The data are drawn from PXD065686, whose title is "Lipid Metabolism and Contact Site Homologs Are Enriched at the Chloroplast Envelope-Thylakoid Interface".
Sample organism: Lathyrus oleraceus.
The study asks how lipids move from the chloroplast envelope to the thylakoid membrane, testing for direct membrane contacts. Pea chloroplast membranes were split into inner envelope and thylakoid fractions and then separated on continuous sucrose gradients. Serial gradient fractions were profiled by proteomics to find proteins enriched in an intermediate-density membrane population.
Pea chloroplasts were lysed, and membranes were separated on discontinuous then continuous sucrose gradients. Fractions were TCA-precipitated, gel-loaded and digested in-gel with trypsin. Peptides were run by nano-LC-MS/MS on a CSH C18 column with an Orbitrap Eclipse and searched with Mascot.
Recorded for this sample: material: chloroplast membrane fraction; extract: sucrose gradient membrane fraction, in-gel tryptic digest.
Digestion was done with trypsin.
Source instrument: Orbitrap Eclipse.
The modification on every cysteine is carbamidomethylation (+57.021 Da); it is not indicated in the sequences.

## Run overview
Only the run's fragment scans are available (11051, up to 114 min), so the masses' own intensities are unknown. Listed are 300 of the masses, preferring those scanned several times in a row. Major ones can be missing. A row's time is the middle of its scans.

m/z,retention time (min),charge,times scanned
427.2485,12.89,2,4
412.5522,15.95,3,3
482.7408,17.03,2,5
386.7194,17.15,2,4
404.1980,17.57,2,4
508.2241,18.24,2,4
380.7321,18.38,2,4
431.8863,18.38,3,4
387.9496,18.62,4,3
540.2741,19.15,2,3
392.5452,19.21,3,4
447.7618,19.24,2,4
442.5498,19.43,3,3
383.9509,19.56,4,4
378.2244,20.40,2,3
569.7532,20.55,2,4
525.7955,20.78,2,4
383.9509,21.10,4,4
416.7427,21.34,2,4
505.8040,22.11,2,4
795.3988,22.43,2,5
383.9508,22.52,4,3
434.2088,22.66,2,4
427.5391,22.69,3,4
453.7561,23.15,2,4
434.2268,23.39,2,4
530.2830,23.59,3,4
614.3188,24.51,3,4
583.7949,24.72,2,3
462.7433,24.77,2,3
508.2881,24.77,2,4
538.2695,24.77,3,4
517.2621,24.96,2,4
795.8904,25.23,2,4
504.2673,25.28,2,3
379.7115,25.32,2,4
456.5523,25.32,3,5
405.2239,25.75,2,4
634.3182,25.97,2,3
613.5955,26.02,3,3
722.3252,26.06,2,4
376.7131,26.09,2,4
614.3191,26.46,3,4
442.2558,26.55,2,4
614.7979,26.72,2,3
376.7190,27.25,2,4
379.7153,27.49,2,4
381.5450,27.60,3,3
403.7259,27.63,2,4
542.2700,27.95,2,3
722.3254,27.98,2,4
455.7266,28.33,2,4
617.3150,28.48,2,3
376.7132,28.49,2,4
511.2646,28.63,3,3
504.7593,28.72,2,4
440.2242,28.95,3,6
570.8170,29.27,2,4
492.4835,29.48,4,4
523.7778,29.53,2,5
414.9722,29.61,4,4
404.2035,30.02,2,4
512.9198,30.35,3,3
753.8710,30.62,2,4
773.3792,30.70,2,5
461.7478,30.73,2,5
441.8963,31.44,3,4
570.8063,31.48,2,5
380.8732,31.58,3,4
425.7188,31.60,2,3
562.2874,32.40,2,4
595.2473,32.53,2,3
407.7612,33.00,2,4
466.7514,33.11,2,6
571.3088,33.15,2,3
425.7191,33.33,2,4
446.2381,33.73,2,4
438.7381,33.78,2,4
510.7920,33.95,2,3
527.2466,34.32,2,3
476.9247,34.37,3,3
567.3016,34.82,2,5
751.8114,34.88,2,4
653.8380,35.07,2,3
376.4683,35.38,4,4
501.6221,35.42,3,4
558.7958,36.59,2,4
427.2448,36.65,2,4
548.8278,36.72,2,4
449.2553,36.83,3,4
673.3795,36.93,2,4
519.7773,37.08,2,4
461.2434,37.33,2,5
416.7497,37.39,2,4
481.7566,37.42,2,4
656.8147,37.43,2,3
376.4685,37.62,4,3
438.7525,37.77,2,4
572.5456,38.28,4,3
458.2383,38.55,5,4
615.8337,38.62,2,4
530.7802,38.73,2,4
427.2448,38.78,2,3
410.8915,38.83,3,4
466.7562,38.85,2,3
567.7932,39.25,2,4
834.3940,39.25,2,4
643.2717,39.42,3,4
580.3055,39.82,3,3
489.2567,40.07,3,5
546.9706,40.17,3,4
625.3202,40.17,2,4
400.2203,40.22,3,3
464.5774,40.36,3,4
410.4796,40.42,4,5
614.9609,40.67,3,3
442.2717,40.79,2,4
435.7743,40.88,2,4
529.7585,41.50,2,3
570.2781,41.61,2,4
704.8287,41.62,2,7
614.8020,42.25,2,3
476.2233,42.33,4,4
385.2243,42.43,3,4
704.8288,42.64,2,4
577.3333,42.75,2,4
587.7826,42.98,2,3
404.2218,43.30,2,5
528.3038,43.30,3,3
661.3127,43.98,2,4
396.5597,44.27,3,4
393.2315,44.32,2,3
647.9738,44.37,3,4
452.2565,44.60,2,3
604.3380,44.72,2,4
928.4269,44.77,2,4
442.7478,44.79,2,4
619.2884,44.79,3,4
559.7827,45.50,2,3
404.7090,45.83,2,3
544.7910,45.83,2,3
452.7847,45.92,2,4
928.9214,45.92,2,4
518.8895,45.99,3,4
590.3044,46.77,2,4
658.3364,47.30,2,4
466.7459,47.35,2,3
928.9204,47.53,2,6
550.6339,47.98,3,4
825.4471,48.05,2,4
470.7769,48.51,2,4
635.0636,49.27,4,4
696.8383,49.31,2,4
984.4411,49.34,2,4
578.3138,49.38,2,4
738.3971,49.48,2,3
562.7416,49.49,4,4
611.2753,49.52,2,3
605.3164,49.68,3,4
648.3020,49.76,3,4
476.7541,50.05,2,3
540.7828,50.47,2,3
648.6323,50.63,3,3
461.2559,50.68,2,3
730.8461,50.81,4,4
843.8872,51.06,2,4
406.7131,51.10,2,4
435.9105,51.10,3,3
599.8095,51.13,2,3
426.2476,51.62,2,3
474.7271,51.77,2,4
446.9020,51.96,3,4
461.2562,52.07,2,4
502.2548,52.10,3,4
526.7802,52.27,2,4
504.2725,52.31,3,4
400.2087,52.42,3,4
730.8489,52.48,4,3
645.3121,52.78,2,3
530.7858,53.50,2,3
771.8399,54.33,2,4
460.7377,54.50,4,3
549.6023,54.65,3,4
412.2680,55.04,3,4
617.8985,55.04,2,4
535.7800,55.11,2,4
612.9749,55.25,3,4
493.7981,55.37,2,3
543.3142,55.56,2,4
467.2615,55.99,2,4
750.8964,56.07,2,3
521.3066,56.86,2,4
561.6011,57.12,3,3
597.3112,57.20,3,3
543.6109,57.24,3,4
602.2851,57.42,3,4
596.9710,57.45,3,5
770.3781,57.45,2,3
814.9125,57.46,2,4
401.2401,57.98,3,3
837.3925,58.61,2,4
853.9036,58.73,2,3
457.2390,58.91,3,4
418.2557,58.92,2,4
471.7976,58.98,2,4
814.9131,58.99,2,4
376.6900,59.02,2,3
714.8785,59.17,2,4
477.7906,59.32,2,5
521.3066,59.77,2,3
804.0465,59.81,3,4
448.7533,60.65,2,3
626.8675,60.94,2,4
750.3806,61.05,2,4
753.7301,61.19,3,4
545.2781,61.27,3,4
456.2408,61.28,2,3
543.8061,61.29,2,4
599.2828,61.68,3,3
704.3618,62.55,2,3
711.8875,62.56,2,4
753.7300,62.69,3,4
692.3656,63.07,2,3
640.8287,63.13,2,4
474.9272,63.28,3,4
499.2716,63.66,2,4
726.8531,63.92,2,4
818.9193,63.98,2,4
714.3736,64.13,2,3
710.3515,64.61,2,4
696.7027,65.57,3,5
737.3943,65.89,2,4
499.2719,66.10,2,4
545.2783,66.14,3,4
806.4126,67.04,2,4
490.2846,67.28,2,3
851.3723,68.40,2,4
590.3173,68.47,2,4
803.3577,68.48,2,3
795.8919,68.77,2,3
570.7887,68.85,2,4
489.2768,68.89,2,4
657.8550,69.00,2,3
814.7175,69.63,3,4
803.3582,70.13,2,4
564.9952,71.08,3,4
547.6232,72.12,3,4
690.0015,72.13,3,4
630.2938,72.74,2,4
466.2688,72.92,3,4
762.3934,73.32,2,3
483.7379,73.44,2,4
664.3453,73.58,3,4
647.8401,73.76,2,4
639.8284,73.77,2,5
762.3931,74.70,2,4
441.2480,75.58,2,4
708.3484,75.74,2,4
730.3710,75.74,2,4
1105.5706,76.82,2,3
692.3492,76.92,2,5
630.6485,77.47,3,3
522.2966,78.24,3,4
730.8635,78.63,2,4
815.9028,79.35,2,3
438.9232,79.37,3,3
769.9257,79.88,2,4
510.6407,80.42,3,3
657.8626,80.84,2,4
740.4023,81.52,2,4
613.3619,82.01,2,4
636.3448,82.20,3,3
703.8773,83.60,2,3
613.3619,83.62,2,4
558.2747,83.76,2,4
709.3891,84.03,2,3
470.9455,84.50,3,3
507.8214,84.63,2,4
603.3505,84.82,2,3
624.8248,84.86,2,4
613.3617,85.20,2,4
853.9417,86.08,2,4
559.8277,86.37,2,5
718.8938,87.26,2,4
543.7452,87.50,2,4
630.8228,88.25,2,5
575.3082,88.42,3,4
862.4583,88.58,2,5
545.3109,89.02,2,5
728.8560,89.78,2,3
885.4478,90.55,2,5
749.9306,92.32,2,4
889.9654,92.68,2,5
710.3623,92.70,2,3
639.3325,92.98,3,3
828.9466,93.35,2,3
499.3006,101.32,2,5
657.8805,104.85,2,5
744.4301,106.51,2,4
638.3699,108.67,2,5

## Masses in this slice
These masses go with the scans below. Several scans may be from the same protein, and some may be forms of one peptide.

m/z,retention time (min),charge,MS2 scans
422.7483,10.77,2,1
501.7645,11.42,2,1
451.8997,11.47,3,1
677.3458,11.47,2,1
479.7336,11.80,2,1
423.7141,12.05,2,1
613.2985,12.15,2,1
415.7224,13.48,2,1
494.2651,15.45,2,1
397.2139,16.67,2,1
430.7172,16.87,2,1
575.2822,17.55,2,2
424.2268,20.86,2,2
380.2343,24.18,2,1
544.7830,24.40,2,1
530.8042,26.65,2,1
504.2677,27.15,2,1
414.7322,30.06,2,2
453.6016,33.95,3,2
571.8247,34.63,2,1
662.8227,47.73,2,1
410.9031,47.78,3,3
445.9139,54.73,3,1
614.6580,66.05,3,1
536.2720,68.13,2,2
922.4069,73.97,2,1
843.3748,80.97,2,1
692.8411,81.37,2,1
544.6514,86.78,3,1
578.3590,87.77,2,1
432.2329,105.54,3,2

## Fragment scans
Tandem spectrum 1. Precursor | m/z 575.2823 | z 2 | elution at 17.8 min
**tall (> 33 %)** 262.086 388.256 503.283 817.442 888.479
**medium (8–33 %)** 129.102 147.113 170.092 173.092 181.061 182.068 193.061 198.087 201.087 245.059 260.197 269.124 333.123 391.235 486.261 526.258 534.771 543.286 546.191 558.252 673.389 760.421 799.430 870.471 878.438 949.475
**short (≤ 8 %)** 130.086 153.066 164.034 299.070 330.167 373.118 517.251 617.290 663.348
Best match: NM(+15.99)AGSVAN(+0.98)GALK
Estimated probability: 98%
Annotation: y1 +K at 147.113; y2 +L at 260.197; y4 +GA at 388.256; y5 +N(+0.98) at 503.283; y7 +VA at 673.389; y8 +S at 760.421; y9 +G at 817.442; y10 +A at 888.479; b2 +NM(+15.99) at 262.086; b3 +A at 333.123; y1-H2O at 129.102; y1-NH3 at 130.086; y5-NH3 at 486.261; y9-H2O at 799.430; y10-H2O at 870.471; b2-CH4SO at 198.087; b2-NH3 at 245.059; b3-CH4SO at 269.124; b4-NH3 at 373.118; precursor-CH4SO++ at 543.286

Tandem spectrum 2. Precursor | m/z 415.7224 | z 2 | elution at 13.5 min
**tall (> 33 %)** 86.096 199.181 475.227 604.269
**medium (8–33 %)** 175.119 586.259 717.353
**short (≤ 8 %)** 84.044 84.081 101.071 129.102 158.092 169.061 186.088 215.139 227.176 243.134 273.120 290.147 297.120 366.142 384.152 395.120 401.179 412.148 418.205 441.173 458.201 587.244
Best match: LIEGQDR
Estimated probability: 99%
Annotation: y1 +R at 175.119; y2 +D at 290.147; y3 +Q at 418.205; y4 +G at 475.227; y5 +E at 604.269; y6 +I at 717.353; b2 +LI at 227.176; y1-NH3 at 158.092; y2-NH3 at 273.120; y3-NH3 at 401.179; y4-NH3 at 458.201; y5-H2O at 586.259; y5-NH3 at 587.244; a2 at 199.181; internal GQ at 186.088; internal IE-CO at 215.139; internal IE at 243.134; imm(E-H2O) at 84.044; imm(L/I) at 86.096; imm(Q) at 101.071

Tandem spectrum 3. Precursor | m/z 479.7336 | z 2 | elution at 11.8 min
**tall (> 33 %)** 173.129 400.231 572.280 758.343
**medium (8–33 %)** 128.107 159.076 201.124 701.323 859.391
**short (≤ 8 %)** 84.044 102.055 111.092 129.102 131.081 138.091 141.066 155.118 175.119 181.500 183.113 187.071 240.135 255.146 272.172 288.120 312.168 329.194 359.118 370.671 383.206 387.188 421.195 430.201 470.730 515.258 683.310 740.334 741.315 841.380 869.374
Best match: VTGEGDAGPR
Estimated probability: 99%
Annotation: y1 +R at 175.119; y2 +P at 272.172; y3 +G at 329.194; y4 +A at 400.231; y5 +D at 515.258; y6 +G at 572.280; y7 +E at 701.323; y8 +G at 758.343; y9 +T at 859.391; y9++ at 430.201; b2 +VT at 201.124; b4 +GE at 387.188; y2-NH3 at 255.146; y3-NH3 at 312.168; y4-NH3 at 383.206; y7-H2O at 683.310; y8-H2O at 740.334; y8-NH3 at 741.315; y8-H2O++ at 370.671; y9-H2O at 841.380; y9-H2O++ at 421.195; b2-H2O at 183.113; b3-H2O at 240.135; a2 at 173.129; precursor-H2O++ at 470.730; internal TG-CO at 131.081; internal TG-H2O at 141.066; internal TG at 159.076; internal GE at 187.071; internal TGE at 288.120; internal GEGD at 359.118; imm(E-H2O) at 84.044; imm(E) at 102.055

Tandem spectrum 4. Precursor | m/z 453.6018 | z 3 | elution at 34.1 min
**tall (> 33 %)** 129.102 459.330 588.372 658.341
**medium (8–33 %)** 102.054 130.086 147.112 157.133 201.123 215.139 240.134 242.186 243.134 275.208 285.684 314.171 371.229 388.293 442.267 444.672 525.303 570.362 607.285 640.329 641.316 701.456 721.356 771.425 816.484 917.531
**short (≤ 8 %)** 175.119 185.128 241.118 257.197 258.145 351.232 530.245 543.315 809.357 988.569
Best match: KELATDIEALKK
Estimated probability: 99%
Annotation: y1 +K at 147.112; y2 +K at 275.208; y3 +L at 388.293; y4 +A at 459.330; y5 +E at 588.372; y6 +I at 701.456; y6++ at 351.232; y7 +D at 816.484; y8 +T at 917.531; y9 +A at 988.569; b2 +KE at 258.145; b3 +L at 371.229; b4 +A at 442.267; b5 +T at 543.315; b6 +D at 658.341; b7 +I at 771.425; y1-H2O at 129.102; y1-NH3 at 130.086; y2-H2O at 257.197; y5-H2O at 570.362; y5-H2O++ at 285.684; b2-H2O at 240.134; b2-NH3 at 241.118; b5-H2O at 525.303; b6-H2O at 640.329; b6-NH3 at 641.316; internal LA-CO at 157.133; internal LA at 185.128; internal EL-CO at 215.139; internal LK at 242.186; internal EL at 243.134; internal ELA at 314.171; imm(E) at 102.054

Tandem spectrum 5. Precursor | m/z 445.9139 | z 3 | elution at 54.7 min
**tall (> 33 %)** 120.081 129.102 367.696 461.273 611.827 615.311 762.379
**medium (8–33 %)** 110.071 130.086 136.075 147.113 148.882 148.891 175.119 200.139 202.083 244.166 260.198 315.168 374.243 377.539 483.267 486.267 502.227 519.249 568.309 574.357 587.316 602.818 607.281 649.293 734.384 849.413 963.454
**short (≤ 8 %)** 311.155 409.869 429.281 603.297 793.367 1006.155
Best match: LSREEFLSNLK
Estimated probability: 99%
Annotation: y1 +K at 147.113; y2 +L at 260.198; y3 +N at 374.243; y4 +S at 461.273; y5 +L at 574.357; y9++ at 568.309; y10++ +S at 611.827; b4 at 486.267; b5 +E at 615.311; b6 +F at 762.379; y1-H2O at 129.102; y1-NH3 at 130.086; y10-H2O++ at 602.818; a5 at 587.316; a6 at 734.384; internal SN at 202.083; internal LSN at 315.168; internal SREE at 502.227; internal EEFL at 519.249; imm(F) at 120.081

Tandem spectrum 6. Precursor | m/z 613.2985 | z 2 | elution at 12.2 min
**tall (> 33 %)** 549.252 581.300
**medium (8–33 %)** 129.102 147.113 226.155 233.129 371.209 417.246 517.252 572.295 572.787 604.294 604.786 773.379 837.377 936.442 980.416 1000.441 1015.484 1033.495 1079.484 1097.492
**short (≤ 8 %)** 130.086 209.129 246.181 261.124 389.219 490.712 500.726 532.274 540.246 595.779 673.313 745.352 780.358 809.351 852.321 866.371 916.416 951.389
Best match: KPYGTM(+15.99)DGNVK
Estimated probability: 99%
Annotation: y1 +K at 147.113; y2 +V at 246.181; y4 +GN at 417.246; y5 +D at 532.274; y7 +TM(+15.99) at 780.358; y8 +G at 837.377; y9 +Y at 1000.441; y9++ at 500.726; y10 +P at 1097.492; y10++ at 549.252; b2 +KP at 226.155; b3 +Y at 389.219; b7 at 809.351; b8 +G at 866.371; b9 +N at 980.416; b9++ at 490.712; b10 +V at 1079.484; b10++ at 540.246; y1-H2O at 129.102; y1-NH3 at 130.086; y8-CH4SO at 773.379; y9-CH4SO at 936.442; y10-CH4SO at 1033.495; y10-CH4SO++ at 517.252; b2-NH3 at 209.129; b3-H2O at 371.209; b7-CH4SO at 745.352; b9-CH4SO at 916.416; b10-CH4SO at 1015.484; precursor-CH4SO++ at 581.300; precursor-H2O++ at 604.294; precursor-NH3++ at 604.786; internal PY-CO at 233.129; internal PY at 261.124

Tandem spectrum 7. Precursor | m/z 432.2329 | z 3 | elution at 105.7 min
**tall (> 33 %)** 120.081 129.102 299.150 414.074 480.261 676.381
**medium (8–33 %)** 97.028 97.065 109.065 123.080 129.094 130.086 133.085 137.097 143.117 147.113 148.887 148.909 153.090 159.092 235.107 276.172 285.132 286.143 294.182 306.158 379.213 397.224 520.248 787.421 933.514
Best match: no confident match

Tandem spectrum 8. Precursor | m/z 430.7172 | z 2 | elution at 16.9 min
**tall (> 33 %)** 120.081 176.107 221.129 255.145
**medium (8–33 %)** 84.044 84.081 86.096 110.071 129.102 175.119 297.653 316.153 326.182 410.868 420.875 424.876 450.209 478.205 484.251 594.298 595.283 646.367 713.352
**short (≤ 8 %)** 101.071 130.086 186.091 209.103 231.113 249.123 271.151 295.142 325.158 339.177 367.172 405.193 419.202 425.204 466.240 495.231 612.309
Best match: FTQGTAHV
Estimated probability: 99%
Annotation: y2 +HV at 255.145; y3 +A at 326.182; y5 +GT at 484.251; y6 +Q at 612.309; y7 +T at 713.352; b2 +FT at 249.123; y5-H2O at 466.240; y6-H2O at 594.298; y6-NH3 at 595.283; y6-H2O++ at 297.653; b2-H2O at 231.113; a2 at 221.129; internal AH at 209.103; internal GTAH at 367.172; imm(Q-NH3) at 84.044; imm(Q) at 101.071; imm(H) at 110.071; imm(F) at 120.081

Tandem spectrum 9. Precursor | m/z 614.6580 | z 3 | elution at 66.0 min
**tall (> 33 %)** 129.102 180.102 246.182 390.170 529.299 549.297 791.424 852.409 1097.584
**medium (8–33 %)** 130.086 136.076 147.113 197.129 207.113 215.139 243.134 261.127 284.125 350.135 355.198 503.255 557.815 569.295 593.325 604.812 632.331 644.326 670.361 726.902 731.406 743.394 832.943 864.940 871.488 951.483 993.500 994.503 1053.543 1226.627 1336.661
Best match: LM(+15.99)ELLEPEKVDPADVK
Estimated probability: 99%
Annotation: y1 +K at 147.113; y2 +V at 246.182; y5 +PAD at 529.299; y6 +D at 644.326; y7 +V at 743.394; y8 +K at 871.488; y10 +PE at 1097.584; y10++ at 549.297; y11 +E at 1226.627; y12++ +L at 670.361; y13++ +L at 726.902; y14++ +E at 791.424; y15++ +M(+15.99) at 864.940; b2 +LM(+15.99) at 261.127; b3 +E at 390.170; b4 +L at 503.255; y1-H2O at 129.102; y1-NH3 at 130.086; y11-H2O++ at 604.812; y15-CH4SO++ at 832.943; b2-CH4SO at 197.129; precursor-CH4SO+++ at 593.325; internal EL-CO at 215.139; internal EL at 243.134; internal DPA at 284.125; internal PEK at 355.198; internal PEKVD at 569.295

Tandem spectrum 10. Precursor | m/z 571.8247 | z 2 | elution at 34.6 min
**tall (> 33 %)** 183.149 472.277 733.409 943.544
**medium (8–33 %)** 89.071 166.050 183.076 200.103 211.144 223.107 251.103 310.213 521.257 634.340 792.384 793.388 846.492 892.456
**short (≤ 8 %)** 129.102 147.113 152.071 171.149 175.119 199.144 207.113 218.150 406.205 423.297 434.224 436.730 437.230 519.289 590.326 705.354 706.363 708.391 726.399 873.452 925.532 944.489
Best match: AQPIVLSSEAK
Estimated probability: 99%
Annotation: y1 +K at 147.113; y2 +A at 218.150; y4 +SE at 434.224; y5 +S at 521.257; y6 +L at 634.340; y7 +V at 733.409; y8 +I at 846.492; y9 +P at 943.544; y9++ at 472.277; b2 +AQ at 200.103; y1-H2O at 129.102; y9-H2O at 925.532; b2-NH3 at 183.076; internal PI-CO at 183.149; internal PI at 211.144; internal PIV at 310.213; internal PIVL at 423.297

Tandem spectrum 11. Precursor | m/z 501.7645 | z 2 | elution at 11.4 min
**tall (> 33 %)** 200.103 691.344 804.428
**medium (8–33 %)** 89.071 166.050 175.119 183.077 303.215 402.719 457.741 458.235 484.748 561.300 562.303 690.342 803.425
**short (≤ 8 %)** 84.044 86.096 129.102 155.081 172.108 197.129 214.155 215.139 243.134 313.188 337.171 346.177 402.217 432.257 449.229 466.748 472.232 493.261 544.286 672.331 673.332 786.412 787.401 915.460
Best match: AQIEEEKR
Estimated probability: 99%
Annotation: y1 +R at 175.119; y2 +K at 303.215; y3 +E at 432.257; y4 +E at 561.300; y5 +E at 690.342; y6 +I at 803.425; y6++ at 402.217; b2 +AQ at 200.103; b3 +I at 313.188; y5-H2O at 672.331; b2-NH3 at 183.077; a2 at 172.108; internal IE-CO at 215.139; internal IE at 243.134; imm(E-H2O) at 84.044; imm(L/I) at 86.096

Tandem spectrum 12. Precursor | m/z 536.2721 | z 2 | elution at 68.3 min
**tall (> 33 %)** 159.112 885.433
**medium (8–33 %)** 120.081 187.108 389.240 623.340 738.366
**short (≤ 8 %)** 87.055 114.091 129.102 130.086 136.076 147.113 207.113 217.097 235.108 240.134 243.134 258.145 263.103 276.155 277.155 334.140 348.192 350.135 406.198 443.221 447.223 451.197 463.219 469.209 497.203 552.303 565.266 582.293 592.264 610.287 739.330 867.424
Best match: SVFDAYLEK
Estimated probability: 99%
Annotation: y1 +K at 147.113; y2 +E at 276.155; y3 +L at 389.240; y4 +Y at 552.303; y5 +A at 623.340; y6 +D at 738.366; y7 +F at 885.433; y7++ at 443.221; b2 +SV at 187.108; y1-H2O at 129.102; y1-NH3 at 130.086; y2-H2O at 258.145; y7-H2O at 867.424; a2 at 159.112; internal AY-CO at 207.113; internal AY at 235.108; internal LE at 243.134; internal FD at 263.103; internal YL at 277.155; internal FDA at 334.140; internal AYL at 348.192; internal DAY at 350.135; internal YLE at 406.198; internal DAYL at 463.219; internal FDAY at 497.203; imm(F) at 120.081; imm(Y) at 136.076

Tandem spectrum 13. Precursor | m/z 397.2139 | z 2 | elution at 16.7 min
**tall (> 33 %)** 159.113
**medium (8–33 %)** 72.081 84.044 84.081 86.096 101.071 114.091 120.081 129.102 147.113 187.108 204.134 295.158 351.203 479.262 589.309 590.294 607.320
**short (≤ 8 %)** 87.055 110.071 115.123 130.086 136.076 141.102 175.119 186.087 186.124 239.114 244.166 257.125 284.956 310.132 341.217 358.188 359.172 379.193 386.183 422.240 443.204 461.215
Best match: SVQGAFGK
Estimated probability: 99%
Annotation: y1 +K at 147.113; y2 +G at 204.134; y3 +F at 351.203; y4 +A at 422.240; y5 +G at 479.262; y6 +Q at 607.320; b2 +SV at 187.108; b6 at 590.294; y1-H2O at 129.102; y1-NH3 at 130.086; y2-H2O at 186.124; a2 at 159.113; internal QG at 186.087; internal QGA at 257.125; imm(V) at 72.081; imm(Q-NH3) at 84.044; imm(K-NH3) at 84.081; imm(Q) at 101.071; imm(F) at 120.081

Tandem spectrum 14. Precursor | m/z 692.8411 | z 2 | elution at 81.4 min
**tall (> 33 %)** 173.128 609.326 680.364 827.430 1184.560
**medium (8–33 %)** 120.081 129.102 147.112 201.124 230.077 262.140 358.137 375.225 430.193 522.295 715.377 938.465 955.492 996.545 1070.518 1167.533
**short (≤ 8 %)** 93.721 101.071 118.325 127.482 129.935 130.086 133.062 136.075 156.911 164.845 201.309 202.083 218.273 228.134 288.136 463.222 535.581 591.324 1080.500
Best match: unknown

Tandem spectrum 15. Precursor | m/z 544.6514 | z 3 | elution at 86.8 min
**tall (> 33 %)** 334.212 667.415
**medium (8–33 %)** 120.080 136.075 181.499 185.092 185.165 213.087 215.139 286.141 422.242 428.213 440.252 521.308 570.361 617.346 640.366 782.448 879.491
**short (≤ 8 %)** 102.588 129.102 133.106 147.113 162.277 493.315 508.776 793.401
Best match: LVAAIDGLPDPGGPLVK
Estimated probability: 90%
Annotation: y1 +K at 147.113; y6 at 570.361; y7 +P at 667.415; y7++ at 334.212; y8 +D at 782.448; y9 +P at 879.491; y9++ at 440.252; b7 at 640.366; y1-H2O at 129.102; a2 at 185.165; internal PD-CO at 185.092; internal PD at 213.087; internal IDG at 286.141; internal PGGPL at 422.242; internal PGGPLV at 521.308

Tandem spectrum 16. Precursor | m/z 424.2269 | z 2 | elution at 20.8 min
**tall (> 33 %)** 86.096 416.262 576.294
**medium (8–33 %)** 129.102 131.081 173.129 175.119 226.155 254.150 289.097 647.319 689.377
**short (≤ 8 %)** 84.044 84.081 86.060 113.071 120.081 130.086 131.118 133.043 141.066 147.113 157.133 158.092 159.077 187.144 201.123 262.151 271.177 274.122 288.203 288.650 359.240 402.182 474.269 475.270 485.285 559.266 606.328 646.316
Best match: GTICGAIR
Estimated probability: 99%
Annotation: y1 +R at 175.119; y2 +I at 288.203; y3 +A at 359.240; y4 +G at 416.262; y5 +C at 576.294; y5++ at 288.650; y6 +I at 689.377; b2 +GT at 159.077; y1-NH3 at 158.092; y2-NH3 at 271.177; y5-NH3 at 559.266; b2-H2O at 141.066; b3-H2O at 254.150; a2 at 131.081; internal IC at 274.122; internal CGA at 289.097; internal ICGA at 402.182; imm(L/I) at 86.096; imm(C(cam)) at 133.043

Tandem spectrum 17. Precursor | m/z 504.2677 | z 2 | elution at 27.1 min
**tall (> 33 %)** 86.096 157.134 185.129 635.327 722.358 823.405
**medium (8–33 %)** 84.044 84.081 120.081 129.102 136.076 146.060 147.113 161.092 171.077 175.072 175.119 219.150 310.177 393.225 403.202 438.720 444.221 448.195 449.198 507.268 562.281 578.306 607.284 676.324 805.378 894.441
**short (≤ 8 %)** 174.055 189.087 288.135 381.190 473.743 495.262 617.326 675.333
Best match: LATSGANFAR
Estimated probability: 99%
Annotation: y1 +R at 175.119; y3 +FA at 393.225; y4 +N at 507.268; y5 +A at 578.306; y6 +G at 635.327; y7 +S at 722.358; y8 +T at 823.405; y9 +A at 894.441; b2 +LA at 185.129; y8-H2O++ at 403.202; y9-H2O++ at 438.720; a2 at 157.134; precursor-H2O++ at 495.262; internal TS-CO at 161.092; internal TS-H2O at 171.077; internal TS at 189.087; imm(L/I) at 86.096; imm(F) at 120.081

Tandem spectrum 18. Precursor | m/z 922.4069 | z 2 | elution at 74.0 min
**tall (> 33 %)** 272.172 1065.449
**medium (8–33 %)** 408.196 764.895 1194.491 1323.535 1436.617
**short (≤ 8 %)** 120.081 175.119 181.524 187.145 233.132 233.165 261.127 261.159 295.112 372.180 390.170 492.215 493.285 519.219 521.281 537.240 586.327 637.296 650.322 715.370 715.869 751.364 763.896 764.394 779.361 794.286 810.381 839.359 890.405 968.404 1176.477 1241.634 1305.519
Best match: LFM(+15.99)LEEPESDSYDPR
Estimated probability: 99%
Annotation: y1 +R at 175.119; y2 +P at 272.172; y5 +SYD at 637.296; y7 +SD at 839.359; y8 +E at 968.404; y9 +P at 1065.449; y10 +E at 1194.491; y11 +E at 1323.535; y12 +L at 1436.617; b2 +LF at 261.159; b3 +M(+15.99) at 408.196; b4 +L at 521.281; b5 +E at 650.322; b6 +E at 779.361; y10-H2O at 1176.477; y11-H2O at 1305.519; b5-CH4SO at 586.327; b6-CH4SO at 715.370; a2 at 233.165; a4 at 493.285; precursor-CH4SO++ at 890.405; internal M(+15.99)L-CO at 233.132; internal M(+15.99)L at 261.127; internal FM(+15.99) at 295.112; internal LEE at 372.180; internal M(+15.99)LE at 390.170; internal FM(+15.99)LE at 537.240; imm(F) at 120.081

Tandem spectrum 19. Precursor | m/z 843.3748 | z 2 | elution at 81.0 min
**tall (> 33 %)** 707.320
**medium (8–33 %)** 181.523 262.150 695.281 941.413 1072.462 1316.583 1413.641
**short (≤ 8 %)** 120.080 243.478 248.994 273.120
Best match: GQSPPFMVFACSDSR
Estimated probability: 90%
Annotation: y2 +SR at 262.150; y6 at 695.281; y8 +VF at 941.413; y9 +M at 1072.462; y11 +PF at 1316.583; y12 +P at 1413.641; y12++ at 707.320; b3 +GQS at 273.120; imm(F) at 120.080

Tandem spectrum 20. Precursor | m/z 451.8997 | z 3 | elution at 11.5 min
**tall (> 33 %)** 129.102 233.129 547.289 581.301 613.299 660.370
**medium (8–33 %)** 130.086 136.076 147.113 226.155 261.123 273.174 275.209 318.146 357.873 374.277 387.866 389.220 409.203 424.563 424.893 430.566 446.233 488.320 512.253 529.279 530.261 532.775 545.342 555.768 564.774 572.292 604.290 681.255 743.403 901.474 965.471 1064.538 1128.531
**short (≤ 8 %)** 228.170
Against scan 6, this peptide measures about 128.09 Da heavier. Recurring here: that scan's b2, b3 and y1. Moved by the same mass, divided by the ion's charge: that scan's b10++ to 604.290 (b11++ here), y2 to 374.277 (y3 here), y4 to 545.342 (y5 here), y5 to 660.370 (y6 here), y8 to 965.471 (y9 here).
Best match: KPYGTM(+15.99)DGNVKK
Estimated probability: 99%
Annotation: y1 +K at 147.113; y2 +K at 275.209; y3 +V at 374.277; y4 +N at 488.320; y5 +G at 545.342; y5++ at 273.174; y6 +D at 660.370; y9 +GTM(+15.99) at 965.471; y10 +Y at 1128.531; y10++ at 564.774; y11++ +P at 613.299; y11+++ at 409.203; b2 +KP at 226.155; b3 +Y at 389.220; b5 +GT at 547.289; b11++ at 604.290; y1-H2O at 129.102; y1-NH3 at 130.086; y7-CH4SO at 743.403; y9-CH4SO at 901.474; y10-CH4SO at 1064.538; y10-CH4SO++ at 532.775; y10-H2O++ at 555.768; y11-CH4SO++ at 581.301; b5-H2O at 529.279; b5-NH3 at 530.261; precursor-CH4SO+++ at 430.566; internal VK at 228.170; internal PY-CO at 233.129; internal PY at 261.123; internal PYG at 318.146; internal PYGTM(+15.99)D at 681.255; imm(Y) at 136.076

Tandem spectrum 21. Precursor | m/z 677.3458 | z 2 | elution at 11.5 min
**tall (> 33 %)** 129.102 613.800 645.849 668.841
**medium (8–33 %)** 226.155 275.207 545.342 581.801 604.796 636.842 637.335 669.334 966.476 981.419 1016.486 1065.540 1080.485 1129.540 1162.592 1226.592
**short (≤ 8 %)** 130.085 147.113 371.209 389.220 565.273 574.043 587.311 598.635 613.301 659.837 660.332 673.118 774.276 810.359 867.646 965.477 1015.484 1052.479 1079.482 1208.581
Same neutral mass as scan 20, in a different charge state and at about the same time. Shared peaks include scan 20's b2, b3, y1, y2, y5, y9 and y11++.
Best match: KPYGTM(+15.99)DGNVKK
Estimated probability: 99%
Annotation: y1 +K at 147.113; y2 +K at 275.207; y5 +GNV at 545.342; y9 at 965.477; y11++ +PY at 613.301; b2 +KP at 226.155; b3 +Y at 389.220; b10 at 1079.482; y1-H2O at 129.102; y1-NH3 at 130.085; y11-NH3 at 1208.581; y11-NH3++ at 604.796; b3-H2O at 371.209; b10-CH4SO at 1015.484; precursor-NH3++ at 668.841

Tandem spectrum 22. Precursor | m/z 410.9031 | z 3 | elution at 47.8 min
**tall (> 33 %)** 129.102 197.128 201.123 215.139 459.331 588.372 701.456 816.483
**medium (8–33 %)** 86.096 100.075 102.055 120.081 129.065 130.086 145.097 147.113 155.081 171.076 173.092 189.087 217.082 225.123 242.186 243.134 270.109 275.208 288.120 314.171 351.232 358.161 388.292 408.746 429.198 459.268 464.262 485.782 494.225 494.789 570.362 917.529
Relative to scan 4, this peptide measures about 128.10 Da lighter. Shared peaks include that scan's y2, y3, y4, y5, y6, y6++, y7 and y8. Shifted by that mass: that scan's b3 to 243.134 (b2 here), b4 to 314.171 (b3 here).
Best match: ELATDIEALKK
Estimated probability: 99%
Annotation: y1 +K at 147.113; y2 +K at 275.208; y3 +L at 388.292; y4 +A at 459.331; y5 +E at 588.372; y6 +I at 701.456; y6++ at 351.232; y7 +D at 816.483; y7++ at 408.746; y8 +T at 917.529; y8++ at 459.268; y9++ +A at 494.789; b2 +EL at 243.134; b3 +A at 314.171; y1-H2O at 129.102; y1-NH3 at 130.086; y5-H2O at 570.362; y9-H2O++ at 485.782; b2-H2O at 225.123; a1 at 102.055; a2 at 215.139; internal AT-CO at 145.097; internal AT-H2O at 155.081; internal AT at 173.092; internal TD-CO at 189.087; internal TD at 217.082; internal LK at 242.186; internal ATD-H2O at 270.109; internal ATD at 288.120; internal DIE at 358.161; internal DIEA at 429.198; imm(L/I) at 86.096

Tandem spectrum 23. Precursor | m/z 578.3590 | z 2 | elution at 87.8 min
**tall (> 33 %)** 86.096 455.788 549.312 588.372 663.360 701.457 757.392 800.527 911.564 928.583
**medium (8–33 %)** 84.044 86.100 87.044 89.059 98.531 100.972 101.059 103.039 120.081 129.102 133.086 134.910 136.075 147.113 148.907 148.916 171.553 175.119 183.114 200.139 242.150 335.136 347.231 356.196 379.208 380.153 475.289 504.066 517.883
Best match: GGLQVLLQSIK
Estimated probability: 99%
Annotation: y1 +K at 147.113; y3 +SI at 347.231; y4 +Q at 475.289; y5 +L at 588.372; y6 +L at 701.457; y7 +V at 800.527; y8 +Q at 928.583; b4 at 356.196; y1-H2O at 129.102; y8-NH3 at 911.564; y8-H2O++ at 455.788; a3 at 200.139; internal LQ at 242.150; imm(Q-NH3) at 84.044; imm(L/I) at 86.096

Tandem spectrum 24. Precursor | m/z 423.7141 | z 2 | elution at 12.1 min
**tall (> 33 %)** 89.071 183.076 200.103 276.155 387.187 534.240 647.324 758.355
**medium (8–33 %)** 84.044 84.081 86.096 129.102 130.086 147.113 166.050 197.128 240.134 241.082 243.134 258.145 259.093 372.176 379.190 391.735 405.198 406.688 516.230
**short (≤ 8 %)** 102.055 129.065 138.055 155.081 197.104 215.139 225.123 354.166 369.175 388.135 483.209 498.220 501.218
Relative to scan 11, the neutral mass is about 156.10 Da lighter. Recurring here: scan 11's b2. Moved by the same mass: that scan's y2 to 147.113 (y1 here), y3 to 276.155 (y2 here), y4 to 405.198 (y3 here), y5 to 534.240 (y4 here), y6 to 647.324 (y5 here).
Best match: AQIEEEK
Estimated probability: 99%
Annotation: y1 +K at 147.113; y2 +E at 276.155; y3 +E at 405.198; y4 +E at 534.240; y5 +I at 647.324; b2 +AQ at 200.103; y1-H2O at 129.102; y1-NH3 at 130.086; y2-H2O at 258.145; y3-H2O at 387.187; y4-H2O at 516.230; y6-NH3 at 758.355; y6-H2O++ at 379.190; b2-NH3 at 183.076; internal IE-CO at 215.139; internal IE-H2O at 225.123; internal EE-H2O at 241.082; internal IE at 243.134; internal EE at 259.093; internal IEE-H2O at 354.166; internal IEE at 372.176; internal EEE at 388.135; internal IEEE at 501.218; imm(E-H2O) at 84.044; imm(K-NH3) at 84.081; imm(L/I) at 86.096; imm(E) at 102.055

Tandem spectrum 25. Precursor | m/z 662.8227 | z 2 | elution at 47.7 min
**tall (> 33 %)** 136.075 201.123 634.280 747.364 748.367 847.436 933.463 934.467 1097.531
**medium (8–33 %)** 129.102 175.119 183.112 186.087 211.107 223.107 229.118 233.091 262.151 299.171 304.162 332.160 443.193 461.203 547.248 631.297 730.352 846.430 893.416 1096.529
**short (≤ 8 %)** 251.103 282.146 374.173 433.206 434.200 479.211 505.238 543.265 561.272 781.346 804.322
Best match: EVYSVLSNEER
Estimated probability: 99%
Annotation: y1 +R at 175.119; y2 +E at 304.162; y3 +E at 433.206; y4 +N at 547.248; y5 +S at 634.280; y6 +L at 747.364; y7 +V at 846.430; y8 +S at 933.463; y9 +Y at 1096.529; b2 +EV at 229.118; b4 +YS at 479.211; b2-H2O at 211.107; b3-H2O at 374.173; b4-H2O at 461.203; a2 at 201.123; internal YS-CO at 223.107; internal YS-H2O at 233.091; internal YS at 251.103; imm(Y) at 136.075

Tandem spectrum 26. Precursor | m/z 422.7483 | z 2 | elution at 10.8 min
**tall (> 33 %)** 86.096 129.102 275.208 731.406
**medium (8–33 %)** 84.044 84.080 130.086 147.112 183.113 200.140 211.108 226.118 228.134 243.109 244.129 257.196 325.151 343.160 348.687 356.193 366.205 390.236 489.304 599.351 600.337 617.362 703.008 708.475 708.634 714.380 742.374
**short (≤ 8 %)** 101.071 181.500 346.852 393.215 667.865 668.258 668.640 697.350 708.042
Best match: LNQVDKK
Estimated probability: 99%
Annotation: y1 +K at 147.112; y2 +K at 275.208; y3 +D at 390.236; y4 +V at 489.304; y5 +Q at 617.362; y6 +N at 731.406; y6++ at 366.205; b2 +LN at 228.134; b3 +Q at 356.193; y1-H2O at 129.102; y1-NH3 at 130.086; y2-H2O at 257.196; y5-H2O at 599.351; y5-NH3 at 600.337; y6-NH3 at 714.380; b2-NH3 at 211.108; a2 at 200.140; internal NQ at 243.109; internal DK at 244.129; internal QVD at 343.160; imm(Q-NH3) at 84.044; imm(K-NH3) at 84.080; imm(L/I) at 86.096; imm(Q) at 101.071

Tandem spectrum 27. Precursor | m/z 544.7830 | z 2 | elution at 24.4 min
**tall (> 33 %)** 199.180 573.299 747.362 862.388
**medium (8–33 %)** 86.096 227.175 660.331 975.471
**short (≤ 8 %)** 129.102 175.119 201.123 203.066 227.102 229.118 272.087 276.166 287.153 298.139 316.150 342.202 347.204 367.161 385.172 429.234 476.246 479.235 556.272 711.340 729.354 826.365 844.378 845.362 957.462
Best match: LLDSSPEATR
Estimated probability: 99%
Annotation: y1 +R at 175.119; y2 +T at 276.166; y3 +A at 347.204; y4 +E at 476.246; y5 +P at 573.299; y5++ at 287.153; y6 +S at 660.331; y7 +S at 747.362; y8 +D at 862.388; y9 +L at 975.471; b2 +LL at 227.175; b3 +D at 342.202; b4 +S at 429.234; y5-NH3 at 556.272; y7-H2O at 729.354; y8-H2O at 844.378; y8-NH3 at 845.362; y9-H2O at 957.462; y9-H2O++ at 479.235; a2 at 199.180; internal LD-CO at 201.123; internal DS at 203.066; internal PE at 227.102; internal LD at 229.118; internal PEA at 298.139; internal LDS at 316.150; internal SPEA at 385.172; imm(L/I) at 86.096

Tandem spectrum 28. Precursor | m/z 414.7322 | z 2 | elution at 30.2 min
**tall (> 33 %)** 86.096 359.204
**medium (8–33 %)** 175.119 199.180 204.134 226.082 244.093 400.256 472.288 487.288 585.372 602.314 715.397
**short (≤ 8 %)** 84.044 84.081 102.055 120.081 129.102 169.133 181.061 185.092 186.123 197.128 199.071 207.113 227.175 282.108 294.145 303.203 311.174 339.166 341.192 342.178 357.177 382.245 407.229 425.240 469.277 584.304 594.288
Best match: ENLIPSR
Estimated probability: 80%
Other contenders: ENILSPR - 10%
The fragments do not clearly separate these candidates.
Annotation, taking the likeliest candidate: y1 +R at 175.119; y3 +PS at 359.204; y4 +I at 472.288; y5 +L at 585.372; b2 +EN at 244.093; b3 +L at 357.177; y3-H2O at 341.192; y3-NH3 at 342.178; b2-H2O at 226.082; b3-H2O at 339.166; a1 at 102.055; internal PS at 185.092; imm(E-H2O) at 84.044; imm(L/I) at 86.096
Further peaks fit a co-eluting peptide: ILDSPVGK [z=2] - y2 at 204.134; b2 at 227.175; y3 at 303.203; y4 at 400.256; y5 at 487.288; y6 at 602.314; y7 at 715.397

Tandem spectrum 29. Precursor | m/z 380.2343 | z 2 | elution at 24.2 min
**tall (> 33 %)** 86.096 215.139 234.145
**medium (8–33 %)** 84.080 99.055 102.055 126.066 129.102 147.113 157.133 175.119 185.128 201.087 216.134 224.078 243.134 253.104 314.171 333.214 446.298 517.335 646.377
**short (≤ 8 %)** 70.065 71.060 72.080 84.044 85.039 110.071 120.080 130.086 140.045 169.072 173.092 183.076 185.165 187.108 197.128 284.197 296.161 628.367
Best match: LEALVSK
Estimated probability: 99%
Annotation: y1 +K at 147.113; y2 +S at 234.145; y3 +V at 333.214; y4 +L at 446.298; y5 +A at 517.335; y6 +E at 646.377; b2 +LE at 243.134; b3 +A at 314.171; y1-H2O at 129.102; y1-NH3 at 130.086; y2-H2O at 216.134; y6-H2O at 628.367; b3-H2O at 296.161; a2 at 215.139; internal AL-CO at 157.133; internal EA-CO at 173.092; internal EA-H2O at 183.076; internal AL at 185.128; internal VS at 187.108; internal EA at 201.087; internal ALV at 284.197; imm(V) at 72.080; imm(E-H2O) at 84.044; imm(K-NH3) at 84.080; imm(L/I) at 86.096; imm(E) at 102.055

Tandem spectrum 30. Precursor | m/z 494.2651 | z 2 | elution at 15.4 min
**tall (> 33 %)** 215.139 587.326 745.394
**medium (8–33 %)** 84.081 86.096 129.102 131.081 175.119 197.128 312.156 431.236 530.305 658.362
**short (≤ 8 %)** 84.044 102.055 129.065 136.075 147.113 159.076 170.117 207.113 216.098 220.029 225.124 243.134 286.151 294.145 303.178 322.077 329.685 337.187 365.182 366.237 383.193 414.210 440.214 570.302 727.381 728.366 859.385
Best match: EISAGVQQR
Estimated probability: 99%
Annotation: y1 +R at 175.119; y2 +Q at 303.178; y3 +Q at 431.236; y4 +V at 530.305; y5 +G at 587.326; y6 +A at 658.362; y6++ at 329.685; y7 +S at 745.394; b2 +EI at 243.134; y2-NH3 at 286.151; y3-NH3 at 414.210; y5-NH3 at 570.302; y7-H2O at 727.381; y7-NH3 at 728.366; b2-H2O at 225.124; b3-H2O at 312.156; b4-H2O at 383.193; b5-H2O at 440.214; a1 at 102.055; a2 at 215.139; internal AG at 129.065; internal SA-CO at 131.081; internal SA at 159.076; internal SAG at 216.098; imm(E-H2O) at 84.044; imm(L/I) at 86.096

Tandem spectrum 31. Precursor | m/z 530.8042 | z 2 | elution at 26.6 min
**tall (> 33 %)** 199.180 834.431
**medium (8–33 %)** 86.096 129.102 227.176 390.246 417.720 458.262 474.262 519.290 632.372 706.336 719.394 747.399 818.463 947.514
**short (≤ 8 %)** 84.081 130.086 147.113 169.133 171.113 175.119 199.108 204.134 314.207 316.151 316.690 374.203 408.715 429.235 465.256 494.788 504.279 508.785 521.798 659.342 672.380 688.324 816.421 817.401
Best match: LLSDLESRK
Estimated probability: 99%
Annotation: y1 +K at 147.113; y3 +SR at 390.246; y4 +E at 519.290; y5 +L at 632.372; y5++ at 316.690; y6 +D at 747.399; y6++ at 374.203; y7 +S at 834.431; y7++ at 417.720; y8 +L at 947.514; y8++ at 474.262; b2 +LL at 227.176; b3 +S at 314.207; b4 +D at 429.235; y1-H2O at 129.102; y1-NH3 at 130.086; y7-H2O at 816.421; y7-NH3 at 817.401; y7-H2O++ at 408.715; y8-H2O++ at 465.256; a2 at 199.180; precursor-H2O++ at 521.798; internal LSD at 316.151; imm(K-NH3) at 84.081; imm(L/I) at 86.096

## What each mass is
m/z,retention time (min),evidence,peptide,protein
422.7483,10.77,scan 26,LNQVDKK,Uncharacterized protein (A0A9D5B563)
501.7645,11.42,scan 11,AQIEEEKR,"Triose phosphate/phosphate translocator, chloroplastic (P21727)"
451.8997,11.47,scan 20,KPYGTM(+15.99)DGNVKK,Cytochrome P450 monooxygenase 37 (A0A9D5AVA3)
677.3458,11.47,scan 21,KPYGTM(+15.99)DGNVKK,Cytochrome P450 monooxygenase 37 (A0A9D5AVA3)
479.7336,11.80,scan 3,VTGEGDAGPR,DnaJ homologue (P92424)
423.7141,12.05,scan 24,AQIEEEK,"Triose phosphate/phosphate translocator, chloroplastic (P21727)"
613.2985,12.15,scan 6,KPYGTM(+15.99)DGNVK,Cytochrome P450 monooxygenase 37 (A0A9D5AVA3)
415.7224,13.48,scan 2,LIEGQDR,Cytochrome P450 monooxygenase 37 (A0A9D5AVA3)
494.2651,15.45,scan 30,EISAGVQQR,ndhA
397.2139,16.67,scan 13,SVQGAFGK,Zinc metalloprotease egy1 (A0A9D5B2Z6)
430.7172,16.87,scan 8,FTQGTAHV,Pyruvate dehydrogenase E1 component subunit alpha (A0A9D4XM73)
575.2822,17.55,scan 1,NM(+15.99)AGSVAN(+0.98)GALK,DnaJ homologue (P92424)
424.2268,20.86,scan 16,GTICGAIR,rpoB
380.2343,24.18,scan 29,LEALVSK,Uncharacterized protein (A0A9D5AP42)
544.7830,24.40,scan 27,LLDSSPEATR,Protein PLASTID TRANSCRIPTIONALLY ACTIVE 14 (A0A9D5BM73)
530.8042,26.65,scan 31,LLSDLESRK,TPM domain-containing protein (A0A9D4WBK9)
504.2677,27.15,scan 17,LATSGANFAR,"Photosystem I reaction center subunit N, chloroplastic (A0A9D4WLL5)"
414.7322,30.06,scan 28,ENLIPSR (uncertain),"ndhA, if the peptide is right"
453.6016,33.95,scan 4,KELATDIEALKK,Cyanobacterial aminoacyl-tRNA synthetase CAAD domain-containing protein (A0A9D4XMP0)
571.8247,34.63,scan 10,AQPIVLSSEAK,Protein root UVB sensitive 1 (A0A9D5B7H6)
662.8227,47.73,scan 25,EVYSVLSNEER,J domain-containing protein (A0A9D4VXD5)
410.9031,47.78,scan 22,ELATDIEALKK,Cyanobacterial aminoacyl-tRNA synthetase CAAD domain-containing protein (A0A9D4XMP0)
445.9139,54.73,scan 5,LSREEFLSNLK,"Protein LOW PSII ACCUMULATION 1, chloroplastic (A0A9D4W6R8)"
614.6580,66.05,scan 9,LM(+15.99)ELLEPEKVDPADVK,Zinc metalloprotease egy1 (A0A9D5B2Z6)
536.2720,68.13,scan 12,SVFDAYLEK,"Photosystem I reaction center subunit N, chloroplastic (A0A9D4WLL5)"
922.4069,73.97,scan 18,LFM(+15.99)LEEPESDSYDPR,Zinc metalloprotease egy1 (A0A9D5B2Z6)
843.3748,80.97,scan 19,GQSPPFMVFACSDSR,"Carbonic anhydrase, chloroplastic (P17067)"
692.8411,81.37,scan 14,unknown,-
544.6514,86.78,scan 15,LVAAIDGLPDPGGPLVK,TPM domain-containing protein (A0A9D4WBK9)
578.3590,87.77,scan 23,GGLQVLLQSIK,Cytochrome P450 monooxygenase 37 (A0A9D5AVA3)
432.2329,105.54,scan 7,unknown,-

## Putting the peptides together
- Scans 1 and 3: 2 peptides of DnaJ homologue (P92424). These scans cover residues 306-315 and 481-492 of its 498 residues.
- Scans 2, 6, 20, 21 and 23: 4 peptides of Cytochrome P450 monooxygenase 37 (KIW84_044339, A0A9D5AVA3). These scans cover residues 139-150, 186-196 and 423-429 of its 436 residues.
- Scans 4 and 22: 2 peptides of Cyanobacterial aminoacyl-tRNA synthetase CAAD domain-containing protein (KIW84_030197, A0A9D4XMP0). These scans cover residues 191-202 of its 208 residues.
- Scans 9, 13 and 18: 3 peptides of Zinc metalloprotease egy1 (KIW84_032921, A0A9D5B2Z6). These scans cover residues 117-132, 190-204 and 441-448 of its 537 residues.
- Scans 11 and 24: 2 peptides of Triose phosphate/phosphate translocator, chloroplastic (P21727). These scans cover residues 390-397 of its 402 residues.
- Scans 12 and 17: 2 peptides of Photosystem I reaction center subunit N, chloroplastic (KIW84_052037, A0A9D4WLL5). These scans cover residues 86-94 and 107-116 of its 170 residues.
- Scans 15 and 31: 2 peptides of TPM domain-containing protein (KIW84_064017, A0A9D4WBK9). These scans cover residues 122-130 and 226-242 of its 289 residues.